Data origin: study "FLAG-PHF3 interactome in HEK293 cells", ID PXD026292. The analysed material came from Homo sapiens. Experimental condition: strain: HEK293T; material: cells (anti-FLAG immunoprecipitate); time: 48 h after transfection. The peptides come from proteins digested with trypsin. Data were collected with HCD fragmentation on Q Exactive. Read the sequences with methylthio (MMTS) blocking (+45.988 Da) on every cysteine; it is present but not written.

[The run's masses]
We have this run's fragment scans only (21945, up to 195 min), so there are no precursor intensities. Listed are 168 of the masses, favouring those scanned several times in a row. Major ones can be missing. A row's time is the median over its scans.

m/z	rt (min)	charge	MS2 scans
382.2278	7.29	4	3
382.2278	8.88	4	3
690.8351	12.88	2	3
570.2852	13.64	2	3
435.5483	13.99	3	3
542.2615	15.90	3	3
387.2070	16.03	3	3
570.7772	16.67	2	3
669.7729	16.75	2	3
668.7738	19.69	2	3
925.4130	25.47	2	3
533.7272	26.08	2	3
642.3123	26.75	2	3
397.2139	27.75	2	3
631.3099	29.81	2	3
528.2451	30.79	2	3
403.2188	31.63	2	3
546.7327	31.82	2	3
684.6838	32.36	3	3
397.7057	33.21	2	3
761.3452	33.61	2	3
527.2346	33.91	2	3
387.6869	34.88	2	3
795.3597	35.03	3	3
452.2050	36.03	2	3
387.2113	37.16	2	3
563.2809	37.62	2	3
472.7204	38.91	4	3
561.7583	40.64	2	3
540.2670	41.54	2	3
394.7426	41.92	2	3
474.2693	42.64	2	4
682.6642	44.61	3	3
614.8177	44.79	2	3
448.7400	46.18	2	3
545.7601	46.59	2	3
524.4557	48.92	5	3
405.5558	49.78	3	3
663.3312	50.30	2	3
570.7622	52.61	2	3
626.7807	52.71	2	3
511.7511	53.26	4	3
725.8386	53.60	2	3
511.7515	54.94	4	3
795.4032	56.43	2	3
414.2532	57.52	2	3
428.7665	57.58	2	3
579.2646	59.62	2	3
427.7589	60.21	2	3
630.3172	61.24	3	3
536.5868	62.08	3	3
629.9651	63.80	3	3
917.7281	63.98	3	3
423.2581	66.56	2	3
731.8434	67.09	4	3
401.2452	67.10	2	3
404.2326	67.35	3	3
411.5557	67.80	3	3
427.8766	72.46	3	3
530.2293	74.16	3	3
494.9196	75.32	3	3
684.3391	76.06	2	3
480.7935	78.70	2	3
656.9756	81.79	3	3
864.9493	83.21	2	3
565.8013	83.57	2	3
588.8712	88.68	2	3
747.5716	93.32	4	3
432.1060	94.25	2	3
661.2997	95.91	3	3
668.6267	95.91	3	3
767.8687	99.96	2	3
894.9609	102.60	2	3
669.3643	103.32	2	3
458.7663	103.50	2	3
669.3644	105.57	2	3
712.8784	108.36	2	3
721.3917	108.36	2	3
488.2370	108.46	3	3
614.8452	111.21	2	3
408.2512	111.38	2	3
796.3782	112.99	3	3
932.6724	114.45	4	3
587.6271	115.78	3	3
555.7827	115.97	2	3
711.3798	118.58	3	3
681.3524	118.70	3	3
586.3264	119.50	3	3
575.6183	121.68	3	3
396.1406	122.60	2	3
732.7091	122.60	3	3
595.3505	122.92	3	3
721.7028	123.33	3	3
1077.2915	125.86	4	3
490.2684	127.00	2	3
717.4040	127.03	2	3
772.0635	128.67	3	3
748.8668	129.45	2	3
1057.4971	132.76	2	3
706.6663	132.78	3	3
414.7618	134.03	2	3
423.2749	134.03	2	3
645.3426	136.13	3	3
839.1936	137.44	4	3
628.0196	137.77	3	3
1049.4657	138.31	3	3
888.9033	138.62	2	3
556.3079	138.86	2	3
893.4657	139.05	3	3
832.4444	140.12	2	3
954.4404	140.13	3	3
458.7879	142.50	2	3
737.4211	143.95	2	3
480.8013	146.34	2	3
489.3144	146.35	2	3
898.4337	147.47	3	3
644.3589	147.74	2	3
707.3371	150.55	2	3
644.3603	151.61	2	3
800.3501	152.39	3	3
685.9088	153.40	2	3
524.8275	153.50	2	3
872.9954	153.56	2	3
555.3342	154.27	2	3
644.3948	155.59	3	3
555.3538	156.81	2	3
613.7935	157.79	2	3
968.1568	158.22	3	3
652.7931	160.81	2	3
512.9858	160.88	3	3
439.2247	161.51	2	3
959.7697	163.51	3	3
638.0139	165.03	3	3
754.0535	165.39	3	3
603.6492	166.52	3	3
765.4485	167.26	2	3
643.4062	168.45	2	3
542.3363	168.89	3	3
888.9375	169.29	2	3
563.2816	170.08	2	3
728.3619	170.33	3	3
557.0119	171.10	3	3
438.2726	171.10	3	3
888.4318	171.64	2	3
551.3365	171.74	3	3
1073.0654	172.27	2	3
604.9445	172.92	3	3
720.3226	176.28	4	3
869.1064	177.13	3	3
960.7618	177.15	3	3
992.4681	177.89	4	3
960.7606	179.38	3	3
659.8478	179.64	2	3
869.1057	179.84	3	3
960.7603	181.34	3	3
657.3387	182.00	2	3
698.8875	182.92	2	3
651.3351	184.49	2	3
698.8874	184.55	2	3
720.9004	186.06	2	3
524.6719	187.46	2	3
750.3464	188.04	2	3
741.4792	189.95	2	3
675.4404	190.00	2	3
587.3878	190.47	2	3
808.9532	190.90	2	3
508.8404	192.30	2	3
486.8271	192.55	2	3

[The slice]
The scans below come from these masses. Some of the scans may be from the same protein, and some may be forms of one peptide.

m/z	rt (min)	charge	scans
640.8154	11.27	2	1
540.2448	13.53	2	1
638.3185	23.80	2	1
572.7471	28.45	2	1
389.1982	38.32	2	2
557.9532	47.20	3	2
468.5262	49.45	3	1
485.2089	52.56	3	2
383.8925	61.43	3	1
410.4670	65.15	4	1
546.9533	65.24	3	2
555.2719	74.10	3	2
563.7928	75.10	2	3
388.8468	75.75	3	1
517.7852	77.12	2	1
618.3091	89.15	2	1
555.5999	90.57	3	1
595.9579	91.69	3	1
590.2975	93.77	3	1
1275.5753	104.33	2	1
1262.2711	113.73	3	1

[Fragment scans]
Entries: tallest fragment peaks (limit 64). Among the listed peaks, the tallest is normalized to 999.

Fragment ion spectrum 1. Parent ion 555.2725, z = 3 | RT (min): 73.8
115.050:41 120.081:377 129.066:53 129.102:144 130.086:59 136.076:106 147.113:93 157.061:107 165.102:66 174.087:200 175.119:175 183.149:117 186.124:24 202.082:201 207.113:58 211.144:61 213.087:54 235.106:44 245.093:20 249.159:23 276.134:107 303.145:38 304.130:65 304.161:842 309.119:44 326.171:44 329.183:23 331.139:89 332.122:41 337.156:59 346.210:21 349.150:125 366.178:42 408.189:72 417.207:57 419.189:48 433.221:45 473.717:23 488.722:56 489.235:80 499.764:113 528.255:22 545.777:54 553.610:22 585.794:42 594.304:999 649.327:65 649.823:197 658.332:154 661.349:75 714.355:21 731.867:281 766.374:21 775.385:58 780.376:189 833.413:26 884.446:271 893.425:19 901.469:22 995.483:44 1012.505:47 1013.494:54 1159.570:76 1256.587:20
Best hit: NSFQPISSLRDDER [0.99]
From: RNA-binding protein 10 (RBM10, P98175)
Explained peaks:
- 175.119: y1
- 304.161: y2
- 419.189: y3
- 489.235: y8++
- 545.777: y9++
- 594.304: y10++
- 658.332: y11++
- 731.867: y12++
- 775.385: y13++
- 202.082: b2
- 349.150: b3
- 585.794: y10-NH3++
- 649.327: y11-H2O++
- 649.823: y11-NH3++
- 766.374: y13-H2O++
- 331.139: b3-H2O
- 332.122: b3-NH3
- 174.087: a2
- 183.149: internal PI-CO
- 207.113: internal SF-CO
- 211.144: internal PI
- 235.106: internal SF
- 276.134: internal FQ
- 120.081: F immonium

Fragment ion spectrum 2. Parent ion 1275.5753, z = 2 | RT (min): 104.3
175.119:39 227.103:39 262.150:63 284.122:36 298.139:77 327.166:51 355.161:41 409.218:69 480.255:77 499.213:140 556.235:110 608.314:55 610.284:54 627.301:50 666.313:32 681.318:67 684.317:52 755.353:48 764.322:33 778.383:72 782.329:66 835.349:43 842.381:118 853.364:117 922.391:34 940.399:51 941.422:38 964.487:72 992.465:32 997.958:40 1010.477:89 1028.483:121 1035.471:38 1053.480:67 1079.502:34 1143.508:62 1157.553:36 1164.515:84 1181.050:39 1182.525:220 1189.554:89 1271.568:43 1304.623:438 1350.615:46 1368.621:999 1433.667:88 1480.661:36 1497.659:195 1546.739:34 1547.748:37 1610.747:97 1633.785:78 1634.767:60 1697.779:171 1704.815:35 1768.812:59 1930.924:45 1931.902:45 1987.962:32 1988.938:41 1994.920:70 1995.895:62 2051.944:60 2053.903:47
Best hit: GDPTGAGPEASLEPGADSVSM[Oxidation]QAFSR [0.99]
From: RNA-binding protein 10 (RBM10, P98175)
Explained peaks:
- 175.119: y1
- 262.150: y2
- 409.218: y3
- 480.255: y4
- 608.314: y5
- 755.353: y6
- 842.381: y7
- 1028.483: y9
- 1143.508: y10
- 1271.568: y12
- 1368.621: y13
- 1497.659: y14
- 1610.747: y15
- 1697.779: y16
- 1768.812: y17
- 1994.920: y19
- 997.958: y19++
- 2051.944: y20
- 1189.554: y24++
- 499.213: b6
- 556.235: b7
- 782.329: b9
- 853.364: b10
- 940.399: b11
- 1053.480: b12
- 1182.525: b13
- 778.383: y7-CH4SO
- 964.487: y9-CH4SO
- 1010.477: y9-H2O
- 1304.623: y13-CH4SO
- 1350.615: y13-H2O
- 1433.667: y14-CH4SO
- 1546.739: y15-CH4SO
- 1633.785: y16-CH4SO
- 1704.815: y17-CH4SO
- 1157.553: y24-CH4SO++
- 764.322: b9-H2O
- 835.349: b10-H2O
- 922.391: b11-H2O
- 1035.471: b12-H2O
- 1164.515: b13-H2O
- 227.103: internal PE
- 284.122: internal GPE
- 298.139: internal PEA
- 327.166: internal PTGA
- 355.161: internal AGPE
- 627.301: internal PEASLE
- 1547.748: y15-CH4SO isotope

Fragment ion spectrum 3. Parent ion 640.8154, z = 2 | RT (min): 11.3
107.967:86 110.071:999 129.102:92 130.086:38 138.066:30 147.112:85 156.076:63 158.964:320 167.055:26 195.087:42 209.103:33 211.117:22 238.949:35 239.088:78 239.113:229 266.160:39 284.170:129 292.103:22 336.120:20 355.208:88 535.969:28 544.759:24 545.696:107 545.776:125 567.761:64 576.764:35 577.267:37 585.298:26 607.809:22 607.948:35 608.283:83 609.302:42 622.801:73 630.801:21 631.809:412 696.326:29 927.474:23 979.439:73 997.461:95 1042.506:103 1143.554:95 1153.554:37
Best hit: HTDTQITEAHK [0.99]
From: Highly divergent homeobox (HDX, Q7Z353)
Explained peaks:
- 147.112: y1
- 284.170: y2
- 355.208: y3
- 585.298: y5
- 927.474: y8
- 1042.506: y9
- 1143.554: y10
- 239.113: b2
- 696.326: b6
- 997.461: b9
- 567.761: b10++
- 129.102: y1-H2O
- 130.086: y1-NH3
- 266.160: y2-H2O
- 979.439: b9-H2O
- 211.117: a2
- 631.809: prec-H2O++
- 209.103: internal AH
- 110.071: H immonium

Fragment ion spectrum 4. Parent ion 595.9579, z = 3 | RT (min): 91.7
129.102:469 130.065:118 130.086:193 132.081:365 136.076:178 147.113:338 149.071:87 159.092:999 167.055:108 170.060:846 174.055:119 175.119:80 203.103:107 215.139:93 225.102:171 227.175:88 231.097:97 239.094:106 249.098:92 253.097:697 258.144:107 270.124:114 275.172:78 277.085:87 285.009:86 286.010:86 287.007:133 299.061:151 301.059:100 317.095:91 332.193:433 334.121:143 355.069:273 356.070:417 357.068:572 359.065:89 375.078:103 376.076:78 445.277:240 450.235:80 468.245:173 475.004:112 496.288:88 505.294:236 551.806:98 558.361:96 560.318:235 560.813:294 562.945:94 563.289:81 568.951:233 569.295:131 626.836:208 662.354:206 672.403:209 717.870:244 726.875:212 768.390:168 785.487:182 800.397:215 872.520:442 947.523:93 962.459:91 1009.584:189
Best hit: WM[Oxidation]EAN[Deamidated]QHSLNILGQK [0.80]; WM[Oxidation]EANQ[Deamidated]HSLNILGQK [0.15]
The doubt is over which residue is modified.
From: RNA-binding protein 10 (RBM10, P98175)
Explained peaks for the leading candidate:
- 147.113: y1
- 275.172: y2
- 332.193: y3
- 445.277: y4
- 558.361: y5
- 672.403: y6
- 785.487: y7
- 872.520: y8
- 1009.584: y9
- 505.294: y9++
- 626.836: y11++
- 662.354: y12++
- 726.875: y13++
- 800.397: y14++
- 334.121: b2
- 129.102: y1-H2O
- 130.086: y1-NH3
- 258.144: y2-NH3
- 496.288: y9-H2O++
- 560.318: y10-H2O++
- 560.813: y10-NH3++
- 717.870: y13-H2O++
- 768.390: y14-CH4SO++
- 270.124: b2-CH4SO
- 227.175: internal IL
- 277.085: internal M[Oxidation]E
- 159.092: W immonium

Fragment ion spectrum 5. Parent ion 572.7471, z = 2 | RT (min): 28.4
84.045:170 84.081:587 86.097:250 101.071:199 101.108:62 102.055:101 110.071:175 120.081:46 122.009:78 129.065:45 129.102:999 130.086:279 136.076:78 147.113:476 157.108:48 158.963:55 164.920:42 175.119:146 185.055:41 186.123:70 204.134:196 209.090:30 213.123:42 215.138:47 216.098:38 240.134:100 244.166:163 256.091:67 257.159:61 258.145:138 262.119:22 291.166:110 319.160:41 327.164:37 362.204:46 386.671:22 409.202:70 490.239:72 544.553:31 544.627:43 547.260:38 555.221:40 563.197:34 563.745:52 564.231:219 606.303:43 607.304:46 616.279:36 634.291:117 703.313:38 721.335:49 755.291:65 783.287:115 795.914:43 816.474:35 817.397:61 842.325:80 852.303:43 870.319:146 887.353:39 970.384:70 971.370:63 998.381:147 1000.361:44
Best hit: RGFEGSCSQK [0.99]
From: 17S U2 SnRNP complex component HTATSF1 (HTATSF1, O43719)
Explained peaks:
- 147.113: y1
- 362.204: y3
- 490.239: b4
- 547.260: b5
- 634.291: b6
- 783.287: b7
- 870.319: b8
- 998.381: b9
- 129.102: y1-H2O
- 130.086: y1-NH3
- 257.159: y2-H2O
- 258.145: y2-NH3
- 616.279: b6-H2O
- 852.303: b8-H2O
- 755.291: a7
- 842.325: a8
- 970.384: a9
- 563.745: prec-H2O++
- 564.231: prec-NH3++
- 84.045: E-H2O immonium
- 84.081: K-NH3 immonium
- 101.071: Q immonium
- 101.108: K immonium
- 102.055: E immonium
- 120.081: F immonium

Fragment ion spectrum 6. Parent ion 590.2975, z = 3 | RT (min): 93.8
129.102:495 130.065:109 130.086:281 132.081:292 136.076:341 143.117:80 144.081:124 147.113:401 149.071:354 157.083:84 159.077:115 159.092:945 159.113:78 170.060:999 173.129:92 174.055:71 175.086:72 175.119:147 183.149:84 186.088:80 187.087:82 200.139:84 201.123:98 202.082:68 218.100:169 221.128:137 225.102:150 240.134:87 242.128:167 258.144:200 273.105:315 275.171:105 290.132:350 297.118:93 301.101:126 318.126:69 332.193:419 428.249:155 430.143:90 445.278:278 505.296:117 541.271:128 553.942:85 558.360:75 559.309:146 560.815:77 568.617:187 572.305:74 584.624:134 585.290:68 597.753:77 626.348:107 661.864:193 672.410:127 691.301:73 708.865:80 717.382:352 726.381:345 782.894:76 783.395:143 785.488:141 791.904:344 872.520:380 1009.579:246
Best hit: WMEANQHSLNILGQK [0.99]
From: RNA-binding protein 10 (RBM10, P98175)
Explained peaks:
- 147.113: y1
- 275.171: y2
- 332.193: y3
- 445.278: y4
- 558.360: y5
- 672.410: y6
- 785.488: y7
- 872.520: y8
- 1009.579: y9
- 505.296: y9++
- 626.348: y11++
- 661.864: y12++
- 726.381: y13++
- 791.904: y14++
- 318.126: b2
- 129.102: y1-H2O
- 130.086: y1-NH3
- 258.144: y2-NH3
- 428.249: y4-NH3
- 560.815: y10-NH3++
- 717.382: y13-H2O++
- 782.894: y14-H2O++
- 783.395: y14-NH3++
- 597.753: b10-NH3++
- 290.132: a2
- 584.624: prec-NH3+++
- 173.129: internal SL-CO
- 186.088: internal AN
- 201.123: internal SL
- 159.092: W immonium

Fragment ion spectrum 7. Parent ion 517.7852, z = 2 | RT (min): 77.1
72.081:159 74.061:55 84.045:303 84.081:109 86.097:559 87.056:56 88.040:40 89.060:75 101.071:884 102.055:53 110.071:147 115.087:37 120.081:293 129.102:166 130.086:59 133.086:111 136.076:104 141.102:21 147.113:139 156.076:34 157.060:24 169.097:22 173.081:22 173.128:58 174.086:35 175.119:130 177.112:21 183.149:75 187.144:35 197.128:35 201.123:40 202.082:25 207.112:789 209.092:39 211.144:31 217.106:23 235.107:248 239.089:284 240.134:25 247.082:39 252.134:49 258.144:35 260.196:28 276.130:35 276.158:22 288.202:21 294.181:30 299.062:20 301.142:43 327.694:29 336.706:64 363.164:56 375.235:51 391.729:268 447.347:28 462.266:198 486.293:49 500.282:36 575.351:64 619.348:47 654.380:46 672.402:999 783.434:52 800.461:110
Best hit: SFQPISSLR [0.99]
From: RNA-binding protein 10 (RBM10, P98175)
Explained peaks:
- 175.119: y1
- 288.202: y2
- 375.235: y3
- 462.266: y4
- 575.351: y5
- 672.402: y6
- 336.706: y6++
- 800.461: y7
- 235.107: b2
- 363.164: b3
- 783.434: y7-NH3
- 391.729: y7-H2O++
- 207.112: a2
- 173.128: internal IS-CO
- 183.149: internal PI-CO
- 201.123: internal IS
- 211.144: internal PI
- 84.045: Q-NH3 immonium
- 86.097: L/I immonium
- 101.071: Q immonium
- 120.081: F immonium

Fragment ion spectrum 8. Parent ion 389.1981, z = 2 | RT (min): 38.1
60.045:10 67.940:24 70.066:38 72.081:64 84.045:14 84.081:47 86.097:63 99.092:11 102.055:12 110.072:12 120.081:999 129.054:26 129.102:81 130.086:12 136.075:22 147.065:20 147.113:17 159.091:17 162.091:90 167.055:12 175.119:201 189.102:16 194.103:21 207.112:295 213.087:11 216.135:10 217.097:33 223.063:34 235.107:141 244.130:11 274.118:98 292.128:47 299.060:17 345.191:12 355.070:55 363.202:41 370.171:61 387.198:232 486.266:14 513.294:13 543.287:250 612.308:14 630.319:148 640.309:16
Best hit: FSGVPDR [0.99]
Explained peaks:
- 175.119: y1
- 387.198: y3
- 486.266: y4
- 543.287: y5
- 630.319: y6
- 235.107: b2
- 292.128: b3
- 370.171: y3-NH3
- 612.308: y6-H2O
- 217.097: b2-H2O
- 274.118: b3-H2O
- 207.112: a2
- 213.087: internal PD
- 244.130: internal SGV
- 60.045: S immonium
- 70.066: P immonium
- 72.081: V immonium
- 120.081: F immonium

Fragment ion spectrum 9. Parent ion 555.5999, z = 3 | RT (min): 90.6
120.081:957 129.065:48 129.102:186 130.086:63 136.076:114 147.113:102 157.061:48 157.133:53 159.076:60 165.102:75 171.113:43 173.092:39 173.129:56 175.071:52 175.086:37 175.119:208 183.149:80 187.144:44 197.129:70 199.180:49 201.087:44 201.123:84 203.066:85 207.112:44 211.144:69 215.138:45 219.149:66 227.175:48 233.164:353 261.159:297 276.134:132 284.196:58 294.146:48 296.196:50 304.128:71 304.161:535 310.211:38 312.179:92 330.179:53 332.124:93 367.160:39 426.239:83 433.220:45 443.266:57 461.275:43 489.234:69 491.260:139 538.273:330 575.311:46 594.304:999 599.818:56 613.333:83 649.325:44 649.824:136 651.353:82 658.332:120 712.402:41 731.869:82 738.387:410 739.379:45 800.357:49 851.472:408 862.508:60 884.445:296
Relative to scan 1, this peptide measures about 0.98 Da heavier. Shared peaks include that scan's y1, y2, y8++, y10++, y11++ and y12++. Moved by the same mass: scan 1's b2 to 203.066.
Best hit: N[Deamidated]SFQPISSLRDDER [0.80]
From: RNA-binding protein 10 (RBM10, P98175), if the peptide is right
Explained peaks:
- 175.119: y1
- 304.161: y2
- 489.234: y8++
- 594.304: y10++
- 658.332: y11++
- 731.869: y12++
- 203.066: b2
- 649.325: y11-H2O++
- 649.824: y11-NH3++
- 332.124: b3-H2O
- 175.071: a2
- 120.081: F immonium

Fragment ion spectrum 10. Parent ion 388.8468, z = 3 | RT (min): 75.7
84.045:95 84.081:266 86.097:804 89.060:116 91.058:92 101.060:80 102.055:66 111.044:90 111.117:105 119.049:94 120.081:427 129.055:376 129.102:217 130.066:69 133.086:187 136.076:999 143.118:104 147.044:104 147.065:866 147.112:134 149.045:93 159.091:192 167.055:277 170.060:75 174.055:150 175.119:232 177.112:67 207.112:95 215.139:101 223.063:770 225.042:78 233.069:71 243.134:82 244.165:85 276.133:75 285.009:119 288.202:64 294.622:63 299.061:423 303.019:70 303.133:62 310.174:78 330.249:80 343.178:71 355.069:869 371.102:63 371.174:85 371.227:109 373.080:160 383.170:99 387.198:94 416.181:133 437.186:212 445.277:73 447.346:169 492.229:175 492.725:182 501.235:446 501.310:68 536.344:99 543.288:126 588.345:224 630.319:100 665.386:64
Best hit: no reliable match

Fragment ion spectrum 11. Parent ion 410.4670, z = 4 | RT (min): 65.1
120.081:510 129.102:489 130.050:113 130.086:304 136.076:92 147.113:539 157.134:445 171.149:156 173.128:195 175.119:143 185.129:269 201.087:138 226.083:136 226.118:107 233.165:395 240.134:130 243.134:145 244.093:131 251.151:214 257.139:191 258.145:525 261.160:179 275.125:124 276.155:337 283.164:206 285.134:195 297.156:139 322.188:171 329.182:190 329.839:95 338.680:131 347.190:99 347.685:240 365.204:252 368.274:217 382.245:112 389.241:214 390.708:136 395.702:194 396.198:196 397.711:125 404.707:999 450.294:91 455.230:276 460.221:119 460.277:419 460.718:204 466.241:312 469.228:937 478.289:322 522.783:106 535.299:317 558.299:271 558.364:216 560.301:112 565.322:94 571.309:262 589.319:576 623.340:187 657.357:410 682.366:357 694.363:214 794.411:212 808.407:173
Best hit: RAHLSENELEALEK [0.99]
From: RNA-binding protein 10 (RBM10, P98175)
Explained peaks:
- 147.113: y1
- 276.155: y2
- 389.241: y3
- 460.277: y4
- 589.319: y5
- 365.204: b3
- 478.289: b4
- 565.322: b5
- 283.164: b5++
- 694.363: b6
- 347.685: b6++
- 808.407: b7
- 404.707: b7++
- 469.228: b8++
- 129.102: y1-H2O
- 130.086: y1-NH3
- 258.145: y2-H2O
- 571.309: y5-H2O
- 347.190: b3-H2O
- 338.680: b6-H2O++
- 395.702: b7-H2O++
- 396.198: b7-NH3++
- 460.221: b8-H2O++
- 460.718: b8-NH3++
- 450.294: a4
- 157.134: internal AL-CO
- 185.129: internal AL
- 201.087: internal EA
- 226.083: internal EN-H2O
- 243.134: internal EL
- 244.093: internal EN
- 251.151: internal HL
- 322.188: internal AHL

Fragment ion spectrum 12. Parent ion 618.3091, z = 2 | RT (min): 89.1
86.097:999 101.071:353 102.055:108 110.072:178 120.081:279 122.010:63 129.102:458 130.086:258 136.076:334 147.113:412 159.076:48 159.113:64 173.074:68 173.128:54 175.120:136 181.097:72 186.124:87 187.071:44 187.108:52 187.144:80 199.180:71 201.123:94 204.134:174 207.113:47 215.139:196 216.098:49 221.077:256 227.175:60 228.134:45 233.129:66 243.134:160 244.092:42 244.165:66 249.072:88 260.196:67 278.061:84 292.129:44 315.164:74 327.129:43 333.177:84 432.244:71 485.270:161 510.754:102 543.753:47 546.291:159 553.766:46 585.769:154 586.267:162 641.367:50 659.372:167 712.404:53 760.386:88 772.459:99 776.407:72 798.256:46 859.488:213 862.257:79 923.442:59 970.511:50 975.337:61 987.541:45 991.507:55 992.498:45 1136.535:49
Best hit: VCQSLINVEGK [0.98]
From: Type 1 phosphatidylinositol 4,5-bisphosphate 4-phosphatase (PIP4P1, Q86T03)
Explained peaks:
- 147.113: y1
- 204.134: y2
- 333.177: y3
- 432.244: y4
- 546.291: y5
- 659.372: y6
- 772.459: y7
- 859.488: y8
- 987.541: y9
- 1136.535: y10
- 249.072: b2
- 129.102: y1-H2O
- 130.086: y1-NH3
- 186.124: y2-H2O
- 187.108: y2-NH3
- 315.164: y3-H2O
- 641.367: y6-H2O
- 970.511: y9-NH3
- 485.270: y9-H2O++
- 221.077: a2
- 159.076: internal EG-CO
- 173.128: internal SL-CO
- 187.071: internal EG
- 199.180: internal LI-CO
- 201.123: internal SL
- 216.098: internal QS
- 227.175: internal LI
- 228.134: internal IN
- 278.061: internal CQ
- 86.097: L/I immonium
- 101.071: Q immonium
- 102.055: E immonium

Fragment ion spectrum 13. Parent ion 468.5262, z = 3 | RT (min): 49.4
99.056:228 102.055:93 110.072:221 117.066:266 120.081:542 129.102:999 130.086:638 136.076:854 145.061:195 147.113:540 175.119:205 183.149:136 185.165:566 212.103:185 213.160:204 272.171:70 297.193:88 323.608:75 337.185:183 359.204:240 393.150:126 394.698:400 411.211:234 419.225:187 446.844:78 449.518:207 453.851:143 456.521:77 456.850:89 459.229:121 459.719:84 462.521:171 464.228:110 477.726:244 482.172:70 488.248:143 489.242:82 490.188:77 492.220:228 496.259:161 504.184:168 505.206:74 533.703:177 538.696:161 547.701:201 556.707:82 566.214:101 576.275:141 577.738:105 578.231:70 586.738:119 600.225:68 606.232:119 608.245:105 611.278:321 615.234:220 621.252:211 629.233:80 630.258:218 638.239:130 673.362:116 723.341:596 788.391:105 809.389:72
Best hit: GSSYGVTSTESYK, carrying a calcium ion in place of two protons (+37.947 Da) at an undetermined site [0.35]
From: RNA-binding protein 10 (RBM10, P98175), if the peptide is right
Explained peaks:
- 147.113: y1
- 505.206: y9++
- 586.738: y10++
- 630.258: y11++
- 449.518: y12+++
- 145.061: b2
- 129.102: y1-H2O
- 130.086: y1-NH3
- 577.738: y10-H2O++
- 578.231: y10-NH3++
- 621.252: y11-H2O++
- 117.066: a2
- 462.521: prec-H2O+++
- 136.076: Y immonium

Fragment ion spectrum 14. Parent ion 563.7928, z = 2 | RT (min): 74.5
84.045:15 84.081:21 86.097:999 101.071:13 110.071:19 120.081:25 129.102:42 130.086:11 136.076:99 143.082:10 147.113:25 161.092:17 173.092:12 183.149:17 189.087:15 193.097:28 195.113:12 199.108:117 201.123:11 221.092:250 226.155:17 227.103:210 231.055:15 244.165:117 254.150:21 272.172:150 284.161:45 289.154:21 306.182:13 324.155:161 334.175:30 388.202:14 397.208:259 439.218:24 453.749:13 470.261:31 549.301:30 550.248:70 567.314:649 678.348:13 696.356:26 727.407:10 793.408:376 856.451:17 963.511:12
Best hit: YGIPEPPEPK [0.99]
From: RNA-binding protein 10 (RBM10, P98175) (or a close relative)
Explained peaks:
- 147.113: y1
- 244.165: y2
- 470.261: y4
- 567.314: y5
- 284.161: y5++
- 696.356: y6
- 793.408: y7
- 397.208: y7++
- 453.749: y8++
- 963.511: y9
- 221.092: b2
- 334.175: b3
- 129.102: y1-H2O
- 130.086: y1-NH3
- 226.155: y2-H2O
- 549.301: y5-H2O
- 678.348: y6-H2O
- 388.202: y7-H2O++
- 193.097: a2
- 306.182: a3
- 195.113: internal PP
- 199.108: internal PE-CO
- 227.103: internal PE
- 324.155: internal PEP
- 550.248: internal PEPPE
- 84.045: E-H2O immonium
- 84.081: K-NH3 immonium
- 86.097: L/I immonium
- 136.076: Y immonium

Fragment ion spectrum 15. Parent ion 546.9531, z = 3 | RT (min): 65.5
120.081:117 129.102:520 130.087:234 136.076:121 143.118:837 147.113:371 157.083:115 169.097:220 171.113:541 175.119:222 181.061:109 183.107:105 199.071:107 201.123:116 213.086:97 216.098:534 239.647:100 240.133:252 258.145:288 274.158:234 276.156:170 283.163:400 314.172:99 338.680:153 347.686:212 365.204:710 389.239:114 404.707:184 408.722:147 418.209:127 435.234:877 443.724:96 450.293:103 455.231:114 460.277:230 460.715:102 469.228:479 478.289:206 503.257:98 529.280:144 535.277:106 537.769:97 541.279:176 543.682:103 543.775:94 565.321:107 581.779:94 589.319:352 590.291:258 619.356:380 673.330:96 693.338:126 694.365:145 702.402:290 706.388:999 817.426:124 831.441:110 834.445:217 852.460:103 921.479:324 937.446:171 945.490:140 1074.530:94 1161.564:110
The same neutral mass as scan 11, in a different charge state and at about the same time. The peaks in common include that scan's b6++, b7++, b8++, y1, y2, y3, y4 and y5.
Best hit: RAHLSENELEALEK [0.99]
From: RNA-binding protein 10 (RBM10, P98175)
Explained peaks:
- 147.113: y1
- 276.156: y2
- 389.239: y3
- 460.277: y4
- 589.319: y5
- 702.402: y6
- 831.441: y7
- 945.490: y8
- 1074.530: y9
- 537.769: y9++
- 1161.564: y10
- 365.204: b3
- 183.107: b3++
- 478.289: b4
- 239.647: b4++
- 565.321: b5
- 283.163: b5++
- 694.365: b6
- 347.686: b6++
- 404.707: b7++
- 937.446: b8
- 469.228: b8++
- 590.291: b10++
- 129.102: y1-H2O
- 130.087: y1-NH3
- 258.145: y2-H2O
- 274.158: b5-H2O++
- 338.680: b6-H2O++
- 460.715: b8-NH3++
- 581.779: b10-NH3++
- 450.293: a4
- 541.279: prec-NH3+++
- 201.123: internal LS
- 314.172: internal LEA
Further peaks fit a co-eluting peptide: GLSQSALPYR (2+), giving b2 171.113, y1 175.119, y3 435.234, y5 619.356, y6 706.388, y7 834.445, y8 921.479

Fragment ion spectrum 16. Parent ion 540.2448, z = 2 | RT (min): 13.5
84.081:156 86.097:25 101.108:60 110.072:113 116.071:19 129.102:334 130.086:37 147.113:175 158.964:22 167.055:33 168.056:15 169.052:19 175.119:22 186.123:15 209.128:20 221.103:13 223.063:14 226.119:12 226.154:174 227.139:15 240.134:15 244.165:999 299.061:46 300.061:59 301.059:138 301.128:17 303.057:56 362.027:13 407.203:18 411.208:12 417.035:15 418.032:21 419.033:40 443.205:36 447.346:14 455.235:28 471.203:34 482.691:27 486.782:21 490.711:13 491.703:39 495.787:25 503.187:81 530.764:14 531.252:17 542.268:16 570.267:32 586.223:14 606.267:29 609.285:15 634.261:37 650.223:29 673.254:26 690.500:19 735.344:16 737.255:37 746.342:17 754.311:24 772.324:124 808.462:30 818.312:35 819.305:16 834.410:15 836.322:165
Best hit: VSM[Oxidation]HYSDPK [0.99]
From: RNA-binding protein 10 (RBM10, P98175)
Explained peaks:
- 147.113: y1
- 244.165: y2
- 609.285: y5
- 746.342: y6
- 490.711: y8++
- 471.203: b4
- 634.261: b5
- 836.322: b7
- 129.102: y1-H2O
- 130.086: y1-NH3
- 226.154: y2-H2O
- 227.139: y2-NH3
- 407.203: b4-CH4SO
- 570.267: b5-CH4SO
- 772.324: b7-CH4SO
- 818.312: b7-H2O
- 443.205: a4
- 606.267: a5
- 301.128: internal HY
- 503.187: internal HYSD
- 84.081: K-NH3 immonium
- 101.108: K immonium
- 110.072: H immonium

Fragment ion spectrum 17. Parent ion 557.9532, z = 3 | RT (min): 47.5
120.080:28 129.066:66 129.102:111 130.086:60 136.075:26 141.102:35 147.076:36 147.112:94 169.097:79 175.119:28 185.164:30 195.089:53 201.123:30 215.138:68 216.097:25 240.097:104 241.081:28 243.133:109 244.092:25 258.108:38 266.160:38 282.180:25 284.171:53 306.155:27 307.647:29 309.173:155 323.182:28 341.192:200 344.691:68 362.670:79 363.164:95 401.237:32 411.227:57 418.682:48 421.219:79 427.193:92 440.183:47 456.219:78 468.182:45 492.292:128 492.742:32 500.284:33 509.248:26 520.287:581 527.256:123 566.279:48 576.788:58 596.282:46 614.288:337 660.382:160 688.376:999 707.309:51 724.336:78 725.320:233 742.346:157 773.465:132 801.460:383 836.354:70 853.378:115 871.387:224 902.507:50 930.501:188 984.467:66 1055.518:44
Best hit: RTYVPALEQSADGHK [0.99]
From: RNA-binding protein 10 (RBM10, P98175)
Explained peaks:
- 147.112: y1
- 284.171: y2
- 341.192: y3
- 456.219: y4
- 527.256: y5
- 614.288: y6
- 307.647: y6++
- 742.346: y7
- 871.387: y8
- 984.467: y9
- 492.742: y9++
- 1055.518: y10
- 576.788: y11++
- 421.219: b3
- 520.287: b4
- 309.173: b5++
- 688.376: b6
- 344.691: b6++
- 801.460: b7
- 401.237: b7++
- 930.501: b8
- 129.102: y1-H2O
- 130.086: y1-NH3
- 266.160: y2-H2O
- 323.182: y3-H2O
- 509.248: y5-H2O
- 596.282: y6-H2O
- 724.336: y7-H2O
- 725.320: y7-NH3
- 362.670: y7-H2O++
- 363.164: y7-NH3++
- 853.378: y8-H2O
- 427.193: y8-H2O++
- 492.292: a4
- 660.382: a6
- 773.465: a7
- 902.507: a8
- 141.102: internal PA-CO
- 169.097: internal PA
- 195.089: internal GH
- 215.138: internal LE-CO
- 216.097: internal QS
- 240.097: internal EQ-H2O
- 243.133: internal LE
- 244.092: internal ADG
- 258.108: internal EQ
- 282.180: internal PAL
- 136.075: Y immonium

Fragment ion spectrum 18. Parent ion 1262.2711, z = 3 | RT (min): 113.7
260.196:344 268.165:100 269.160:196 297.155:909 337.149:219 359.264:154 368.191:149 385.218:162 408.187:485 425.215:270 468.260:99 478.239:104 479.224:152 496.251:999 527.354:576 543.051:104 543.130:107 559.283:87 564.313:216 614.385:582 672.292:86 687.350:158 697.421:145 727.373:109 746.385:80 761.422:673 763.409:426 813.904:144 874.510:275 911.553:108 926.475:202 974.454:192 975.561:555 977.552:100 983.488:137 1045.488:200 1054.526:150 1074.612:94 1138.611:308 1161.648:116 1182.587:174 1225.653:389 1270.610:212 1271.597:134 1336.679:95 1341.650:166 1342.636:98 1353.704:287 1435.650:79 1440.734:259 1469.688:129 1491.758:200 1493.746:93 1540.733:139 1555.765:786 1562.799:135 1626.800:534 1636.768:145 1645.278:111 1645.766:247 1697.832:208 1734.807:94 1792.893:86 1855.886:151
Best hit: AQPGAAPGIYQQSAEASSSQGTAAN[Deamidated]SQSYTIM[Oxidation]SPAVLK [0.98]
From: RNA-binding protein 10 (RBM10, P98175)
Explained peaks:
- 260.196: y2
- 359.264: y3
- 527.354: y5
- 614.385: y6
- 761.422: y7
- 874.510: y8
- 975.561: y9
- 1138.611: y10
- 1225.653: y11
- 1353.704: y12
- 1440.734: y13
- 1555.765: y14
- 1626.800: y15
- 813.904: y15++
- 1697.832: y16
- 1855.886: y18
- 1645.278: y32++
- 297.155: b3
- 425.215: b5
- 496.251: b6
- 763.409: b9
- 926.475: b10
- 1054.526: b11
- 1182.587: b12
- 1469.688: b15
- 1540.733: b16
- 697.421: y7-CH4SO
- 911.553: y9-CH4SO
- 1074.612: y10-CH4SO
- 1161.648: y11-CH4SO
- 1336.679: y12-NH3
- 1491.758: y14-CH4SO
- 1562.799: y15-CH4SO
- 983.488: y19-H2O++
- 1636.768: y32-NH3++
- 337.149: b4-NH3
- 408.187: b5-NH3
- 478.239: b6-H2O
- 479.224: b6-NH3
- 746.385: b9-NH3
- 269.160: a3
- 268.165: internal PGI
- 559.283: internal PGIYQ
- 1645.766: y32++ isotope

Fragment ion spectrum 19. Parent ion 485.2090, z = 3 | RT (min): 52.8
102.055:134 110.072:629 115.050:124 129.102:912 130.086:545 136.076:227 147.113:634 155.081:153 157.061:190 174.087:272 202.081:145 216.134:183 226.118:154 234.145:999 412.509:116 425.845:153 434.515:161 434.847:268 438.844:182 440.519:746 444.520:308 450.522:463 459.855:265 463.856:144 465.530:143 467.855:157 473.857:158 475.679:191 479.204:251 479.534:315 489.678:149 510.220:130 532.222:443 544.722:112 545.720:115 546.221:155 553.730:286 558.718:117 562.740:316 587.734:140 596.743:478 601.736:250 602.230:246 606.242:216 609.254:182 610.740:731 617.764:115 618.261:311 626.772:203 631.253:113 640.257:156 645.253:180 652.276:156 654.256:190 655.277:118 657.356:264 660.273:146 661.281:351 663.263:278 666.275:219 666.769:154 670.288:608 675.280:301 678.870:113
Best hit: no peptide assigned

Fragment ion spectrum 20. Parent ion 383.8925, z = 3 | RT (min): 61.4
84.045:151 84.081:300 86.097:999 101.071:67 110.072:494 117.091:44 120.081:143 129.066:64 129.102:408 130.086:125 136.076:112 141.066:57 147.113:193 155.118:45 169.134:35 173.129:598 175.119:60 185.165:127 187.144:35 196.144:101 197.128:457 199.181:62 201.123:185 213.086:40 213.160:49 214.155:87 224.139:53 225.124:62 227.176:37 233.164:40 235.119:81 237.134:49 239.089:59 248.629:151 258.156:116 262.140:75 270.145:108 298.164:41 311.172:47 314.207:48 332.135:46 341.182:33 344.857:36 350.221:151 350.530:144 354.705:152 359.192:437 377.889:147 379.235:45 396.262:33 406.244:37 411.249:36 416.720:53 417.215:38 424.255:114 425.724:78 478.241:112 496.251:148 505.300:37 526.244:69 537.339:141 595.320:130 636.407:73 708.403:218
Best hit: QLSILVHPDK [0.99]
From: DnaJ homolog subfamily C member 8 (DNAJC8, O75937)
Explained peaks:
- 147.113: y1
- 262.140: y2
- 359.192: y3
- 496.251: y4
- 248.629: y4++
- 595.320: y5
- 298.164: y5++
- 708.403: y6
- 354.705: y6++
- 411.249: y7++
- 129.102: y1-H2O
- 130.086: y1-NH3
- 341.182: y3-H2O
- 478.241: y4-H2O
- 224.139: b2-H2O
- 225.124: b2-NH3
- 311.172: b3-H2O
- 424.255: b4-H2O
- 537.339: b5-H2O
- 636.407: b6-H2O
- 101.071: a1
- 214.155: a2
- 377.889: prec-H2O+++
- 173.129: internal LS-CO
- 185.165: internal LV-CO
- 199.181: internal IL-CO
- 201.123: internal LS
- 213.086: internal PD
- 213.160: internal LV
- 227.176: internal IL
- 235.119: internal HP
- 237.134: internal VH
- 314.207: internal LSI
- 350.221: internal LVH
- 84.045: Q-NH3 immonium
- 84.081: K-NH3 immonium
- 86.097: L/I immonium
- 110.072: H immonium

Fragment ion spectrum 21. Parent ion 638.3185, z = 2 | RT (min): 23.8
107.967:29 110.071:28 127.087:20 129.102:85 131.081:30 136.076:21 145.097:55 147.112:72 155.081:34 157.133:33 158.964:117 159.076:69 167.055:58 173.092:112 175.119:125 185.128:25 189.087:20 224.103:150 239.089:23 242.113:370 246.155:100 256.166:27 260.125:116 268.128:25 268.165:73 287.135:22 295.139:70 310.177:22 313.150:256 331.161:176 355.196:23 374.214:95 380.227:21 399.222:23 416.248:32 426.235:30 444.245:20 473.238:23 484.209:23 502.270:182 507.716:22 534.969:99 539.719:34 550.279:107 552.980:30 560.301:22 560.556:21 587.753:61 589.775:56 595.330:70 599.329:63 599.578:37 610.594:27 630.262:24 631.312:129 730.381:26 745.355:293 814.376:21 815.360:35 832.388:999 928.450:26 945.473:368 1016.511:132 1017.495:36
Best hit: ASTALSNEQQAR [0.99]
From: Nucleoprotein TPR (TPR, P12270)
Explained peaks:
- 175.119: y1
- 246.155: y2
- 374.214: y3
- 502.270: y4
- 631.312: y5
- 745.355: y6
- 832.388: y7
- 945.473: y8
- 473.238: y8++
- 1016.511: y9
- 159.076: b2
- 260.125: b3
- 331.161: b4
- 444.245: b5
- 814.376: y7-H2O
- 815.360: y7-NH3
- 928.450: y8-NH3
- 550.279: y10-H2O++
- 242.113: b3-H2O
- 313.150: b4-H2O
- 426.235: b5-H2O
- 131.081: a2
- 416.248: a5
- 145.097: internal TA-CO
- 155.081: internal TA-H2O
- 157.133: internal AL-CO
- 173.092: internal TA
- 185.128: internal AL
- 189.087: internal ST

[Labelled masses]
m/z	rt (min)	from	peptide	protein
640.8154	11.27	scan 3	HTDTQITEAHK	HDX
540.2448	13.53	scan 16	VSM[Oxidation]HYSDPK	RBM10
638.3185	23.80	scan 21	ASTALSNEQQAR	TPR
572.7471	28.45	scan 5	RGFEGSCSQK	HTATSF1
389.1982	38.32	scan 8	FSGVPDR	-
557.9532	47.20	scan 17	RTYVPALEQSADGHK	RBM10
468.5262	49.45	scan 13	GSSYGVTSTESYK, carrying a calcium ion in place of two protons (+37.947 Da) at an undetermined site (only a guess)	RBM10, if the peptide is right
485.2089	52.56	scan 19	unknown	-
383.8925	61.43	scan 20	QLSILVHPDK	DNAJC8
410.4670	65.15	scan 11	RAHLSENELEALEK	RBM10
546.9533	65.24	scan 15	RAHLSENELEALEK	RBM10
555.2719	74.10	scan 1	NSFQPISSLRDDER	RBM10
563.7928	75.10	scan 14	YGIPEPPEPK	RBM10 (or a close relative)
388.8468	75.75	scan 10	unknown	-
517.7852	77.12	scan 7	SFQPISSLR	RBM10
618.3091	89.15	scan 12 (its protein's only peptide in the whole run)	VCQSLINVEGK	PIP4P1 (rests on one peptide)
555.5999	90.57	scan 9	N[Deamidated]SFQPISSLRDDER (uncertain)	RBM10, if the peptide is right
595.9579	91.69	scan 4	WM[Oxidation]EAN[Deamidated]QHSLNILGQK (site uncertain)	RBM10
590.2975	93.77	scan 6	WMEANQHSLNILGQK	RBM10
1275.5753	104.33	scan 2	GDPTGAGPEASLEPGADSVSM[Oxidation]QAFSR	RBM10
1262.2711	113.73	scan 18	AQPGAAPGIYQQSAEASSSQGTAAN[Deamidated]SQSYTIM[Oxidation]SPAVLK	RBM10

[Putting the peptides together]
- Scans 1, 2, 4, 6, 7, 11, 14, 15, 16, 17 and 18: 9 peptides of RNA-binding protein 10 (RBM10, P98175). These scans cover residues 187-210, 473-536, 613-627, 671-684, 793-806 and 825-834 of its 930 residues. 1 of the peptides could also come from a close relative. Scans 9 and 13 may belong here too.